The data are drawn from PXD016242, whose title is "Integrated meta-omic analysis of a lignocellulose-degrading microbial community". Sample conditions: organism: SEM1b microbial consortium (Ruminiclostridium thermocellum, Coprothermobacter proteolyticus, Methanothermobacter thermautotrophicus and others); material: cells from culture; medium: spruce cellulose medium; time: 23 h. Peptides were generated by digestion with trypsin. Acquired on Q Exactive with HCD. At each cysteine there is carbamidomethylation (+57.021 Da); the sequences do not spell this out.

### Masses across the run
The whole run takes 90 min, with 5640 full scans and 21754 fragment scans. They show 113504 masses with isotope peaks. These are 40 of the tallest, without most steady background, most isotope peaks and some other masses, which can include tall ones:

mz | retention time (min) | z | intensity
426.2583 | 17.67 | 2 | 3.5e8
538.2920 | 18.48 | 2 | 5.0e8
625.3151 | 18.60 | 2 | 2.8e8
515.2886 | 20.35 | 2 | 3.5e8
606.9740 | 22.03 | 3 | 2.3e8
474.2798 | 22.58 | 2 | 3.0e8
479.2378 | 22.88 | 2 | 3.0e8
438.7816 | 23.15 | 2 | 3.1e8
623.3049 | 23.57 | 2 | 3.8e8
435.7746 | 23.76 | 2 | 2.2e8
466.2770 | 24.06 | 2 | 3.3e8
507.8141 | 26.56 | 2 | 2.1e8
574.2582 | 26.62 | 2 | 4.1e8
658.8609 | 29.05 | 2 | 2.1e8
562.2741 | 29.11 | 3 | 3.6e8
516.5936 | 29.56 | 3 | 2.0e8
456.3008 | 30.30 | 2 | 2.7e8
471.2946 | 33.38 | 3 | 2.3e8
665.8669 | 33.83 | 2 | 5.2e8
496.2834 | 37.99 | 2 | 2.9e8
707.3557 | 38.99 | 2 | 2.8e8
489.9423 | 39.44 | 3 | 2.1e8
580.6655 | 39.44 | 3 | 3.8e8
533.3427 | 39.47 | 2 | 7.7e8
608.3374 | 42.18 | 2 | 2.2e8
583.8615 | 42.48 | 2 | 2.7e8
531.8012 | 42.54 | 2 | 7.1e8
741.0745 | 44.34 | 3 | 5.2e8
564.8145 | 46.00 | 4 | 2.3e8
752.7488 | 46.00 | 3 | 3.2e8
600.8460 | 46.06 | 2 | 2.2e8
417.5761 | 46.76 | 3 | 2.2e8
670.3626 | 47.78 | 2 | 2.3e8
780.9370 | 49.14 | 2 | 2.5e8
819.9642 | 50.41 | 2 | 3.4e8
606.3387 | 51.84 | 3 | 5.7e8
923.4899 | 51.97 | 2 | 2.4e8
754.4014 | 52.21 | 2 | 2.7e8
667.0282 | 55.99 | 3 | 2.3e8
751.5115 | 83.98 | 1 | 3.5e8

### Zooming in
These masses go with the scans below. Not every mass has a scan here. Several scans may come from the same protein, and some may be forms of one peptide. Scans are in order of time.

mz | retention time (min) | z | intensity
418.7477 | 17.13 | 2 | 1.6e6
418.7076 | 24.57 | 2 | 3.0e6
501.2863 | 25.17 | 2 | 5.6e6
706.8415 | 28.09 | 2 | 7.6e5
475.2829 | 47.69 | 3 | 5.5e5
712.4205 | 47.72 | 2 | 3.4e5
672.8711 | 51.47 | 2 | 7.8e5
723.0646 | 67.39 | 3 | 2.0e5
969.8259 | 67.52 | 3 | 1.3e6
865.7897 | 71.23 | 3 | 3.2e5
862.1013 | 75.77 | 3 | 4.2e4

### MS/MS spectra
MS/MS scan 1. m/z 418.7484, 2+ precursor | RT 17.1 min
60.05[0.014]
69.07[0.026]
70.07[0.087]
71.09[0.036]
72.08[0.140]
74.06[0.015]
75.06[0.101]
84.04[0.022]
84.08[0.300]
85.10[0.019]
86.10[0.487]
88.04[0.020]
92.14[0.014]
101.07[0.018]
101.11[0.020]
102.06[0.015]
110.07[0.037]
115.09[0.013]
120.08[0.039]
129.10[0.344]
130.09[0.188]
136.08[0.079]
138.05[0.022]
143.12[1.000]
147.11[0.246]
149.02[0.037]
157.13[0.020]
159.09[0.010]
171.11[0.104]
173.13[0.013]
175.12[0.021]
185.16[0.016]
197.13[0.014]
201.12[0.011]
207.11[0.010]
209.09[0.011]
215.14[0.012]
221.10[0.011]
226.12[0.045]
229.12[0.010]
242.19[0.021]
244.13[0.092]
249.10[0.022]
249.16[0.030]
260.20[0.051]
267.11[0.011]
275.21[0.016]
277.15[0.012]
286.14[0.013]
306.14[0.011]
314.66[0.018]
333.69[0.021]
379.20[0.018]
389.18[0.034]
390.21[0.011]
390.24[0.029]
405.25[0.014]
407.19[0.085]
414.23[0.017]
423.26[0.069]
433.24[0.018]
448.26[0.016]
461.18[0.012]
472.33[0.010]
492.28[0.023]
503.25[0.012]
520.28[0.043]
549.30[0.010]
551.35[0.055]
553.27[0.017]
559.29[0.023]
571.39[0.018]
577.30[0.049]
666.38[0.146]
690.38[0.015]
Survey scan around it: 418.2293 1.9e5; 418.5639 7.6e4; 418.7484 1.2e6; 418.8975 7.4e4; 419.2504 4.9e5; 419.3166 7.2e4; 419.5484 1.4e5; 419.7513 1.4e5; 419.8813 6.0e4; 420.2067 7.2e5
Labelled peaks: 147.11 is y1 +K, 260.20 is y2 +I, 423.26 is y3 +Y, 551.35 is y4 +K, 666.38 is y5 +D, 333.69 is y5++, 390.24 is y6++ +I, 171.11 is b2 +GI, 286.14 is b3 +D, 414.23 is b4 +K, 577.30 is b5 +Y, 690.38 is b6 +I, 129.10 is y1-H2O, 130.09 is y1-NH3, 242.19 is y2-H2O, 405.25 is y3-H2O, 559.29 is b5-H2O, 143.12 is a2, 549.30 is a5, 201.12 is int(ID-CO), 229.12 is int(ID), 244.13 is int(DK), 249.16 is int(YI-CO), 277.15 is int(YI), 407.19 is int(DKY), 520.28 is int(IDKY), 84.08 is imm K-NH3, 86.10 is imm L/I, 88.04 is imm D, 101.11 is imm K, 136.08 is imm Y
Match: GIDKYIK [99%]
Protein: Sulfide dehydrogenase (Flavoprotein) subunit SudA (SAMN05660923_01988, A0A1H3A538, Tepidimicrobium xylanilyticum)

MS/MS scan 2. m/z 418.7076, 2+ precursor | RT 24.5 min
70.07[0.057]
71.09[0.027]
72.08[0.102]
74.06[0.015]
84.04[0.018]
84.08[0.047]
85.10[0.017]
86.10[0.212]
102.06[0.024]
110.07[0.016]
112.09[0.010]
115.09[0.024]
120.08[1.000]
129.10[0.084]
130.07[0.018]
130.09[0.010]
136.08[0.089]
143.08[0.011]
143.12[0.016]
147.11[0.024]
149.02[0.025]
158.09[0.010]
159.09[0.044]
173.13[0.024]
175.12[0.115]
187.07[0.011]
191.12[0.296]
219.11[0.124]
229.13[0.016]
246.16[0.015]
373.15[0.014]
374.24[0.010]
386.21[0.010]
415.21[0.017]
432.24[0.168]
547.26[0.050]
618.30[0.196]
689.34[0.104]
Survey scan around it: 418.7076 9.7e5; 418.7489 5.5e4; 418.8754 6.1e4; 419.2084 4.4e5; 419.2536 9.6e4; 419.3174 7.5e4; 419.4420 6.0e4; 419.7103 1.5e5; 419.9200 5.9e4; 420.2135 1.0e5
Labelled peaks: 175.12 is y1 +R, 246.16 is y2 +A, 432.24 is y3 +W, 547.26 is y4 +D, 618.30 is y5 +A, 689.34 is y6 +A, 219.11 is b2 +FA, 158.09 is y1-NH3, 229.13 is y2-NH3, 415.21 is y3-NH3, 191.12 is a2, 115.09 is int(AA-CO), 143.08 is int(AA), 187.07 is int(AD), 373.15 is int(ADW), 112.09 is imm R-NH3, 120.08 is imm F, 159.09 is imm W
Match: FAADWAR [99%]
Protein: Sulfide dehydrogenase (Flavoprotein) subunit SudA (SAMN05660923_01988, A0A1H3A538, Tepidimicrobium xylanilyticum)

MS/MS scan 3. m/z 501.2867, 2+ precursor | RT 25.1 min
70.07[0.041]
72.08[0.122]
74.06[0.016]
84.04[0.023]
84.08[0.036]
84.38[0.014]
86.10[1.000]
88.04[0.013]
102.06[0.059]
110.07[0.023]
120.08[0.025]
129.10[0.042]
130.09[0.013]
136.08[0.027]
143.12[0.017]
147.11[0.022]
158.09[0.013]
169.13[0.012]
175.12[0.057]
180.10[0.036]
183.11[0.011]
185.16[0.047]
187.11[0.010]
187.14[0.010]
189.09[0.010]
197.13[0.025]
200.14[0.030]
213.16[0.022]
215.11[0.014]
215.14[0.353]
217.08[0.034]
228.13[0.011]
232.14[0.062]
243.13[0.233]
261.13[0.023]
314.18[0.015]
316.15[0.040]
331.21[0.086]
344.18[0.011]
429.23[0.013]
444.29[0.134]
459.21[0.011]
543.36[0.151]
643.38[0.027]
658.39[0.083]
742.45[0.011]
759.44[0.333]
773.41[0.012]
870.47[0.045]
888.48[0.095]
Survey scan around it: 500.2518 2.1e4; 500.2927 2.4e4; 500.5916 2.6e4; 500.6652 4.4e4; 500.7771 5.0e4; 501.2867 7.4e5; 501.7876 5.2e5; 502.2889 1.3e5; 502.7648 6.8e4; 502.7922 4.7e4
Labelled peaks: 175.12 is y1 +R, 232.14 is y2 +G, 331.21 is y3 +V, 444.29 is y4 +I, 543.36 is y5 +V, 658.39 is y6 +N[Deamidated], 759.44 is y7 +T, 888.48 is y8 +E, 243.13 is b2 +IE, 344.18 is b3 +T, 459.21 is b4 +N[Deamidated], 158.09 is y1-NH3, 215.11 is y2-NH3, 314.18 is y3-NH3, 870.47 is y8-H2O, 215.14 is a2, 185.16 is int(VI-CO), 189.09 is int(TN[Deamidated]-CO), 213.16 is int(VI), 217.08 is int(TN[Deamidated]), 316.15 is int(TN[Deamidated]V), 429.23 is int(TN[Deamidated]VI), 72.08 is imm V, 74.06 is imm T, 84.04 is imm E-H2O, 86.10 is imm L/I, 102.06 is imm E
Match: IETN[Deamidated]VIVGR [99%]
Protein: Sulfide dehydrogenase (Flavoprotein) subunit SudA (SAMN05660923_01988, A0A1H3A538, Tepidimicrobium xylanilyticum)

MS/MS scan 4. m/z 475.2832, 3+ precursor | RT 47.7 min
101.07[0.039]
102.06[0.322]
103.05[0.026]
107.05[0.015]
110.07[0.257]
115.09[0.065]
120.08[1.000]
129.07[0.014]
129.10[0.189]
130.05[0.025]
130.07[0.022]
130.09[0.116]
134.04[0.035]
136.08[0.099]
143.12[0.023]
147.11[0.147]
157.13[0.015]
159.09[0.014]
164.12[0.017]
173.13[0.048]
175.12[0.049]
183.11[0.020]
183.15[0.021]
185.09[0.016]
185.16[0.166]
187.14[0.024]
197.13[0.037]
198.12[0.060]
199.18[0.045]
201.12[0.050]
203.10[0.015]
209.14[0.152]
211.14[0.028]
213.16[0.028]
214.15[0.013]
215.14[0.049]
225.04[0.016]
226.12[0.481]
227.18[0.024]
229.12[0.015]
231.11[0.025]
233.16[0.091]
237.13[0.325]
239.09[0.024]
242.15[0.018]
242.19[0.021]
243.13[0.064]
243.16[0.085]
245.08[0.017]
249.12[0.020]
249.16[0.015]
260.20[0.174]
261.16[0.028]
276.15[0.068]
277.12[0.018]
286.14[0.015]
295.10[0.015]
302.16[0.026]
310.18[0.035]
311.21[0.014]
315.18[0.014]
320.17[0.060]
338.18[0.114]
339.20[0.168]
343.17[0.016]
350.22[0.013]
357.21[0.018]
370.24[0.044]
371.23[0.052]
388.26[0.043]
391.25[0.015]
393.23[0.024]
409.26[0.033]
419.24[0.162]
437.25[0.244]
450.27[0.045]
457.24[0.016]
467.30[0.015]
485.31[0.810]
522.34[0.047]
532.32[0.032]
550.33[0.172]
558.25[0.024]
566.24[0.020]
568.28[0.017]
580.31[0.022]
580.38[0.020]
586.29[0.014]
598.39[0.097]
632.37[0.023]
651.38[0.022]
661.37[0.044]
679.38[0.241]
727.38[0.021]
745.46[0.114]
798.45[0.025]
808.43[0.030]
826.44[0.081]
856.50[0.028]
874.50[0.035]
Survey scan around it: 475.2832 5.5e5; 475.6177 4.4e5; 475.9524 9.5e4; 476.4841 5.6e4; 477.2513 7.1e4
Labelled peaks: 147.11 is y1 +K, 260.20 is y2 +L, 388.26 is y3 +Q, 485.31 is y4 +P, 243.16 is y4++, 598.39 is y5 +L, 745.46 is y6 +F, 874.50 is y7 +E, 237.13 is b2 +HV, 338.18 is b3 +T, 437.25 is b4 +V, 550.33 is b5 +L, 679.38 is b6 +E, 826.44 is b7 +F, 129.10 is y1-H2O, 130.09 is y1-NH3, 242.19 is y2-H2O, 370.24 is y3-H2O, 371.23 is y3-NH3, 467.30 is y4-H2O, 856.50 is y7-H2O, 320.17 is b3-H2O, 419.24 is b4-H2O, 532.32 is b5-H2O, 661.37 is b6-H2O, 808.43 is b7-H2O, 209.14 is a2, 409.26 is a4, 522.34 is a5, 651.38 is a6, 798.45 is a7, 173.13 is int(VT-CO), 183.11 is int(VT-H2O), 183.15 is int(LP-CO), 185.16 is int(VL-CO), 198.12 is int(PQ-CO), 201.12 is int(VT), 211.14 is int(LP), 213.16 is int(VL), 214.15 is int(QL-CO), 215.14 is int(LE-CO), 226.12 is int(PQ), 233.16 is int(FL-CO), 242.15 is int(QL), 243.13 is int(LE), 249.12 is int(EF-CO), 261.16 is int(FL), 277.12 is int(EF), 339.20 is int(LPQ), 101.07 is imm Q, 102.06 is imm E, 110.07 is imm H, 120.08 is imm F
Match: HVTVLEFLPQLK [99%]
Protein: Alkyl hydroperoxide reductase, F subunit (Cthe_1964, A3DGV3, Acetivibrio thermocellus)

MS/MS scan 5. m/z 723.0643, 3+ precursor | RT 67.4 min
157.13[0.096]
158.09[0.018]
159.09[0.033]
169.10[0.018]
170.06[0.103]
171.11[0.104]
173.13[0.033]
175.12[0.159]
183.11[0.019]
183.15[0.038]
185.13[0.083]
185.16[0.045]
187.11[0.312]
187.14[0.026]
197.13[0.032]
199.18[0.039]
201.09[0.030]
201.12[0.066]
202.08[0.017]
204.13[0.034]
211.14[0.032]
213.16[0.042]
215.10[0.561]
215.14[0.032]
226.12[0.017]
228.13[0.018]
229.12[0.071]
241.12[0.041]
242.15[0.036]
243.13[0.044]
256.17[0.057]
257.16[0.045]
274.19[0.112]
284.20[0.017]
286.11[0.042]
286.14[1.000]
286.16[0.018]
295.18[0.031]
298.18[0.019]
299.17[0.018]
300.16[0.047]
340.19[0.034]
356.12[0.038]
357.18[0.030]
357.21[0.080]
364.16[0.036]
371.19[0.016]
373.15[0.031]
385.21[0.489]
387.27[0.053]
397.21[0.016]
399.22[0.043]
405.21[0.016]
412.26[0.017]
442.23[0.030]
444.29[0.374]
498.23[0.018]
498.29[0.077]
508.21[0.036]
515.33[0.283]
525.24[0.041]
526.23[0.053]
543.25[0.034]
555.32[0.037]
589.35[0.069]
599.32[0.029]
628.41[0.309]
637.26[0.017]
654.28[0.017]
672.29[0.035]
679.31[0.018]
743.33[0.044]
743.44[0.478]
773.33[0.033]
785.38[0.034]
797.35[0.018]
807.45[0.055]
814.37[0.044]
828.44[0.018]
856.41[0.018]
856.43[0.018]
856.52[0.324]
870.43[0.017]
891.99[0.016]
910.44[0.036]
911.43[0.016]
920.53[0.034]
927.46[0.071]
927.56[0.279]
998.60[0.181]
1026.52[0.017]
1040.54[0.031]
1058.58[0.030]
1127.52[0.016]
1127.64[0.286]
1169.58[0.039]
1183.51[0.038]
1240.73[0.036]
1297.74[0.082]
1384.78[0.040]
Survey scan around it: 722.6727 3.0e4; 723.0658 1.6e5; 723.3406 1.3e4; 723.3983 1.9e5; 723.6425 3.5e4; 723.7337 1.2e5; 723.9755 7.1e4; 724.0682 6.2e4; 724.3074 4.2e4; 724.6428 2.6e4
Labelled peaks: 175.12 is y1 +R, 274.19 is y2 +V, 387.27 is y3 +I, 444.29 is y4 +G, 515.33 is y5 +A, 628.41 is y6 +L, 743.44 is y7 +D, 856.52 is y8 +I, 927.56 is y9 +A, 998.60 is y10 +A, 1127.64 is y11 +E, 1240.73 is y12 +I, 1297.74 is y13 +G, 1384.78 is y14 +S, 891.99 is y19++, 215.10 is b2 +DV, 286.14 is b3 +A, 385.21 is b4 +V, 498.29 is b5 +I, 555.32 is b6 +G, 870.43 is b10, 927.46 is b11 +G, 1040.54 is b12 +I, 1169.58 is b13 +E, 158.09 is y1-NH3, 257.16 is y2-NH3, 187.11 is a2, 357.21 is a4, 157.13 is int(AI-CO), 171.11 is int(VA), 185.13 is int(AI), 185.16 is int(VI-CO), 201.09 is int(EA), 201.12 is int(ID-CO), 202.08 is int(NS), 213.16 is int(VI), 215.14 is int(IE-CO), 228.13 is int(IGG), 229.12 is int(ID), 242.15 is int(LAG), 243.13 is int(IE), 256.17 is int(AAI), 284.20 is int(AVI), 286.11 is int(GGGN), 300.16 is int(GIE), 357.18 is int(DLAG), 371.19 is int(GIEA)
Match: DVAVIGGGNSGIEAAIDLAGIVR [99%]
Protein: Alkyl hydroperoxide reductase, F subunit (Cthe_1964, A3DGV3, Acetivibrio thermocellus)

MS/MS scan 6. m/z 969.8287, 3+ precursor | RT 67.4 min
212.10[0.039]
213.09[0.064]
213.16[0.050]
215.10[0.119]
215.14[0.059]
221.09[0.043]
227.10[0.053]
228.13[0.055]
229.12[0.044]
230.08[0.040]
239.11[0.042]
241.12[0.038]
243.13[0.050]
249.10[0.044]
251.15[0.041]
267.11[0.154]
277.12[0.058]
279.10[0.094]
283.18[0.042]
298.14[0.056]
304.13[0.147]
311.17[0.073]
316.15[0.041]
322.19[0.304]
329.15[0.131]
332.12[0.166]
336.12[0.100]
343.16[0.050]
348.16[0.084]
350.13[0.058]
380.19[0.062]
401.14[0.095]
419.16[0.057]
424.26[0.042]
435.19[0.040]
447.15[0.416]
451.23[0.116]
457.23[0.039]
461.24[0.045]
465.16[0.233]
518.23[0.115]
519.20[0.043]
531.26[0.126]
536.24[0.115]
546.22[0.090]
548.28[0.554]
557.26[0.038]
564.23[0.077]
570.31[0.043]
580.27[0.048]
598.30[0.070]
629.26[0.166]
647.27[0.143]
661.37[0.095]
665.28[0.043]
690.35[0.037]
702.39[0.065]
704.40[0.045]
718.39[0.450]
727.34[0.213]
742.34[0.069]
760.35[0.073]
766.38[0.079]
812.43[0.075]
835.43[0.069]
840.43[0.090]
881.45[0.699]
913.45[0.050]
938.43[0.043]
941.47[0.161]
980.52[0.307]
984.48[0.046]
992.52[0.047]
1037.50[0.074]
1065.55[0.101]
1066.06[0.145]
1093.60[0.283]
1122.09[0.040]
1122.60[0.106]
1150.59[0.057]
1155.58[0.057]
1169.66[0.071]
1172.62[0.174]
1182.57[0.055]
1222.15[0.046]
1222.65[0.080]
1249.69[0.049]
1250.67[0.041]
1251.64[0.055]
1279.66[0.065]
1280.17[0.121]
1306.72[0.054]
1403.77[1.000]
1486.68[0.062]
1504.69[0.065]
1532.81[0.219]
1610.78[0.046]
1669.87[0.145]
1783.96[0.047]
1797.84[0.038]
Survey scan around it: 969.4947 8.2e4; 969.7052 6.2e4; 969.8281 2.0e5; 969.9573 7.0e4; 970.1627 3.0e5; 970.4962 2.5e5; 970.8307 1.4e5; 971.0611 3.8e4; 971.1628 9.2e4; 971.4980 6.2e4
Labelled peaks: 322.19 is y2 +FR, 451.23 is y3 +E, 548.28 is y4 +P, 661.37 is y5 +I, 718.39 is y6 +G, 881.45 is y7 +Y, 980.52 is y8 +V, 1093.60 is y9 +L, 1249.69 is y11 +GV, 1306.72 is y12 +G, 1403.77 is y13 +P, 702.39 is y13++, 1532.81 is y14 +E, 1669.87 is y15 +H, 835.43 is y15++, 1065.55 is y19++, 1122.09 is y20++ +I, 1172.62 is y21++ +T, 1222.15 is y22++ +V, 1279.66 is y23++ +D, 350.13 is b3 +EGY, 465.16 is b4 +D, 564.23 is b5 +V, 665.28 is b6 +T, 1504.69 is b13, 531.26 is y4-NH3, 332.12 is b3-H2O, 447.15 is b4-H2O, 546.22 is b5-H2O, 647.27 is b6-H2O, 760.35 is b7-H2O, 1486.68 is b13-H2O, 536.24 is a5, 212.10 is int(PGG), 213.16 is int(VL), 215.10 is int(DV), 215.14 is int(TI), 221.09 is int(GY), 227.10 is int(EP), 239.11 is int(HE-CO), 249.10 is int(HE-H2O), 251.15 is int(LH), 267.11 is int(HE), 277.12 is int(FE), 279.10 is int(YD), 298.14 is int(DVT-H2O), 311.17 is int(PGGV), 316.15 is int(DVT), 336.12 is int(GYD), 348.16 is int(FEA), 380.19 is int(LHE), 424.26 is int(PGGVL), 435.19 is int(GYDV), 461.24 is int(IFEA), 1066.06 is y19++ 13C, 1222.65 is y22++ 13C, 1280.17 is y23++ 13C
Match: EGYDVTIFEALHEPGGVLVYGIPEFR [99%]
Protein: Sulfide dehydrogenase (Flavoprotein) subunit SudA (SAMN05660923_01988, A0A1H3A538, Tepidimicrobium xylanilyticum)

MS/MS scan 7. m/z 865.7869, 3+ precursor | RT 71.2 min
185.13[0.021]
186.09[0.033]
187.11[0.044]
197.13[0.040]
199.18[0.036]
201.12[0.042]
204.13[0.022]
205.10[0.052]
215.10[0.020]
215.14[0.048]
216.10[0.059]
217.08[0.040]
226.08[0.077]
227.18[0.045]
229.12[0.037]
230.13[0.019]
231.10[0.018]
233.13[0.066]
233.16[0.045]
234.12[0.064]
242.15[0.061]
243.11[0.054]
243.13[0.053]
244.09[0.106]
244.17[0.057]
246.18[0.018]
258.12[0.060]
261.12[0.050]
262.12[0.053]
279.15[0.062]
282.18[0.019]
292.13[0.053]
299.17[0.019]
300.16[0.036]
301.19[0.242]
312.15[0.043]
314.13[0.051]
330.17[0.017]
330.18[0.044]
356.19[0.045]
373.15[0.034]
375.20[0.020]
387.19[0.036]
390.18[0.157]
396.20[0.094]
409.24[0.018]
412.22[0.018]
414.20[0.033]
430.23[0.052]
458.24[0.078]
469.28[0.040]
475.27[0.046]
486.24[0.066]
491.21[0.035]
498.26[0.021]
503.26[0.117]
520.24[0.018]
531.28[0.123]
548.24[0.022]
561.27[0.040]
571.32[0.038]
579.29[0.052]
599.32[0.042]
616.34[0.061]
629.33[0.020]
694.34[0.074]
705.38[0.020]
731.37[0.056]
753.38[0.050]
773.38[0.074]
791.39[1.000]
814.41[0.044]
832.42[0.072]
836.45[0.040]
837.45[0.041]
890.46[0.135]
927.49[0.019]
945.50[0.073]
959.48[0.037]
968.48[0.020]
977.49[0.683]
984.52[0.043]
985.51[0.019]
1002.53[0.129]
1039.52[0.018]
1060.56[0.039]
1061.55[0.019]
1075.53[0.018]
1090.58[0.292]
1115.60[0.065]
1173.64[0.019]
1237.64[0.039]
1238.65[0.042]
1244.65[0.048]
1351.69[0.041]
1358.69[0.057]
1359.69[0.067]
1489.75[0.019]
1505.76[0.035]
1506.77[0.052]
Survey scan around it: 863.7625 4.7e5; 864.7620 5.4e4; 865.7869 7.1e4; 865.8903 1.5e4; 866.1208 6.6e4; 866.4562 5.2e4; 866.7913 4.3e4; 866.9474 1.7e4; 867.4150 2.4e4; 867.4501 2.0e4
Labelled peaks: 244.17 is y2 +PK, 301.19 is y3 +G, 430.23 is y4 +E, 531.28 is y5 +T, 694.34 is y6 +Y, 791.39 is y7 +P, 396.20 is y7++, 890.46 is y8 +V, 977.49 is y9 +S, 1090.58 is y10 +I, 1237.64 is y11 +F, 1351.69 is y12 +N, 205.10 is b2 +FG, 262.12 is b3 +G, 390.18 is b4 +Q, 503.26 is b5 +I, 616.34 is b6 +L, 731.37 is b7 +D, 832.42 is b8 +T, 945.50 is b9 +L, 1002.53 is b10 +G, 1244.65 is b12 +IE, 1358.69 is b13 +N, 1505.76 is b14 +F, 412.22 is y4-H2O, 773.38 is y7-H2O, 959.48 is y9-H2O, 373.15 is b4-NH3, 486.24 is b5-NH3, 599.32 is b6-NH3, 814.41 is b8-H2O, 927.49 is b9-H2O, 984.52 is b10-H2O, 985.51 is b10-NH3, 234.12 is a3, 475.27 is a5, 186.09 is int(GQ), 187.11 is int(SV), 197.13 is int(VP), 199.18 is int(IL-CO), 201.12 is int(IS), 215.14 is int(TL), 216.10 is int(EN-CO), 217.08 is int(DT), 226.08 is int(EN-H2O), 227.18 is int(IL), 229.12 is int(LD), 231.10 is int(TE), 233.13 is int(PY-CO), 242.15 is int(QI), 243.11 is int(GGQ), 243.13 is int(IE), 244.09 is int(EN), 261.12 is int(PY), 299.17 is int(GQI), 300.16 is int(GIE), 312.15 is int(LDT-H2O), 330.17 is int(LDT), 356.19 is int(GGQI), 375.20 is int(NFI), 387.19 is int(DTLG), 414.20 is int(GIEN), 491.21 is int(PYTE), 548.24 is int(PYTEG), 1238.65 is y11 13C, 1359.69 is b13 13C, 1506.77 is b14 13C
Match: FGGQILDTLGIENFISVPYTEGPK [99%]
Protein: Alkyl hydroperoxide reductase, F subunit (Cthe_1964, A3DGV3, Acetivibrio thermocellus)

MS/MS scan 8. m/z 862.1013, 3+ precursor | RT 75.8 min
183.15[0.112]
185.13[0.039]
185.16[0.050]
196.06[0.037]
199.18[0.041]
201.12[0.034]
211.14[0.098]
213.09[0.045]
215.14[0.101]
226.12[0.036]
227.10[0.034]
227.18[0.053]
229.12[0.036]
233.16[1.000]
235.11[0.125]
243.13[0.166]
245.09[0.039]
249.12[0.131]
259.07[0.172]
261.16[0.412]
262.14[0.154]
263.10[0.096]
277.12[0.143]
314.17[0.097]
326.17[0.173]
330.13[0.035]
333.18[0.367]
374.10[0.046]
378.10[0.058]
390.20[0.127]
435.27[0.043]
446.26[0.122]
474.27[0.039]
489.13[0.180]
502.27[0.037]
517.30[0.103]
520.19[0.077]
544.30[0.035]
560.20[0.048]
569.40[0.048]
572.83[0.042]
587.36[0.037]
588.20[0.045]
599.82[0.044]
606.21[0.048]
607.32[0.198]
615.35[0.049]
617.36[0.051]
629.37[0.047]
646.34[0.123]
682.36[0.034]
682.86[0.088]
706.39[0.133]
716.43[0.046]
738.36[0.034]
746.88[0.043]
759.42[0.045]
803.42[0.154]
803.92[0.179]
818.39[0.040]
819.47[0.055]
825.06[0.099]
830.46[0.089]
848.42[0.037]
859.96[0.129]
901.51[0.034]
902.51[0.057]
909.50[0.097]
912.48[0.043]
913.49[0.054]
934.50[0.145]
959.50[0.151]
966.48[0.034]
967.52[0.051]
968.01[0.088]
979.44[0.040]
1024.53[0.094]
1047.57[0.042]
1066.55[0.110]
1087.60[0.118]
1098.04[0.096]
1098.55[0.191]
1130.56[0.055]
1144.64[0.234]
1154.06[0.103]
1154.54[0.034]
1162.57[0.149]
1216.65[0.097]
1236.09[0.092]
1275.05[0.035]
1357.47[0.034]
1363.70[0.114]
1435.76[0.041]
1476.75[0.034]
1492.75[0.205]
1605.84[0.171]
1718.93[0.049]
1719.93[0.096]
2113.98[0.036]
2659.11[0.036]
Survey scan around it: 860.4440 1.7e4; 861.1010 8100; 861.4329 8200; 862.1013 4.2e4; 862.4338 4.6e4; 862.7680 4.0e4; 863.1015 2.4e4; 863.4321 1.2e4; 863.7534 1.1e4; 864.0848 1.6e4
Labelled peaks: 262.14 is y2 +DK, 333.18 is y3 +A, 446.26 is y4 +I, 517.30 is y5 +A, 646.34 is y6 +E, 759.42 is y7 +I, 830.46 is y8 +A, 959.50 is y9 +E, 1087.60 is y10 +K, 544.30 is y10++, 1216.65 is y11 +E, 1363.70 is y12 +F, 682.36 is y12++, 1492.75 is y13 +E, 746.88 is y13++, 1605.84 is y14 +L, 803.42 is y14++, 1718.93 is y15 +I, 859.96 is y15++, 909.50 is y16++ +V, 1024.53 is y18++ +DD, 1098.04 is y19++ +M[Oxidation], 1162.57 is y20++ +E, 1236.09 is y21++ +F, 261.16 is b2 +LF, 390.20 is b3 +E, 979.44 is b8, 599.82 is y11-H2O++, 738.36 is y13-NH3++, 1130.56 is y20-CH4SO++, 233.16 is a2, 185.13 is int(AI), 199.18 is int(IL-CO), 215.14 is int(LE-CO), 227.18 is int(IL), 243.13 is int(LE), 249.12 is int(FE-CO), 277.12 is int(FE), 314.17 is int(EAI), 330.13 is int(DDV), 378.10 is int(M[Oxidation]DD), 803.92 is y14++ 13C, 1098.55 is y19++ 13C, 1719.93 is y15 13C
Match: LFEM[Oxidation]DDVILEFEKEAIEAIADK [99%]
Protein: ATP-dependent Clp protease ATP-binding subunit ClpX (clpX, A3DJ11, Acetivibrio thermocellus)

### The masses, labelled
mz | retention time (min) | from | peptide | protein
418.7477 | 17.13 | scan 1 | GIDKYIK | Sulfide dehydrogenase (Flavoprotein) subunit SudA (A0A1H3A538)
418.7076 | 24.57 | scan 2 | FAADWAR | Sulfide dehydrogenase (Flavoprotein) subunit SudA (A0A1H3A538)
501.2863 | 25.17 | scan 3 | IETN[Deamidated]VIVGR | Sulfide dehydrogenase (Flavoprotein) subunit SudA (A0A1H3A538)
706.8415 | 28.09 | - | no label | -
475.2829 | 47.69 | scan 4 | HVTVLEFLPQLK | Alkyl hydroperoxide reductase, F subunit (A3DGV3)
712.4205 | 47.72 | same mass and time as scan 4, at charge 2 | HVTVLEFLPQLK | Alkyl hydroperoxide reductase, F subunit (A3DGV3)
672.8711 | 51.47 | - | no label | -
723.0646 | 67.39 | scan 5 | DVAVIGGGNSGIEAAIDLAGIVR | Alkyl hydroperoxide reductase, F subunit (A3DGV3)
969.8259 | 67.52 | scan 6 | EGYDVTIFEALHEPGGVLVYGIPEFR | Sulfide dehydrogenase (Flavoprotein) subunit SudA (A0A1H3A538)
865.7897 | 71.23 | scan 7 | FGGQILDTLGIENFISVPYTEGPK | Alkyl hydroperoxide reductase, F subunit (A3DGV3)
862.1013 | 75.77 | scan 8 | LFEM[Oxidation]DDVILEFEKEAIEAIADK | clpX

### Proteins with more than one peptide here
- Scans 1, 2, 3 and 6: 4 peptides of Sulfide dehydrogenase (Flavoprotein) subunit SudA (SAMN05660923_01988, A0A1H3A538, Tepidimicrobium xylanilyticum). These scans cover residues 118-124, 160-185, 206-214 and 452-458 of its 467 residues.
- Scans 4, 5 and 7: 3 peptides of Alkyl hydroperoxide reductase, F subunit (Cthe_1964, A3DGV3, Acetivibrio thermocellus). These scans cover residues 241-264 and 349-383 of its 509 residues.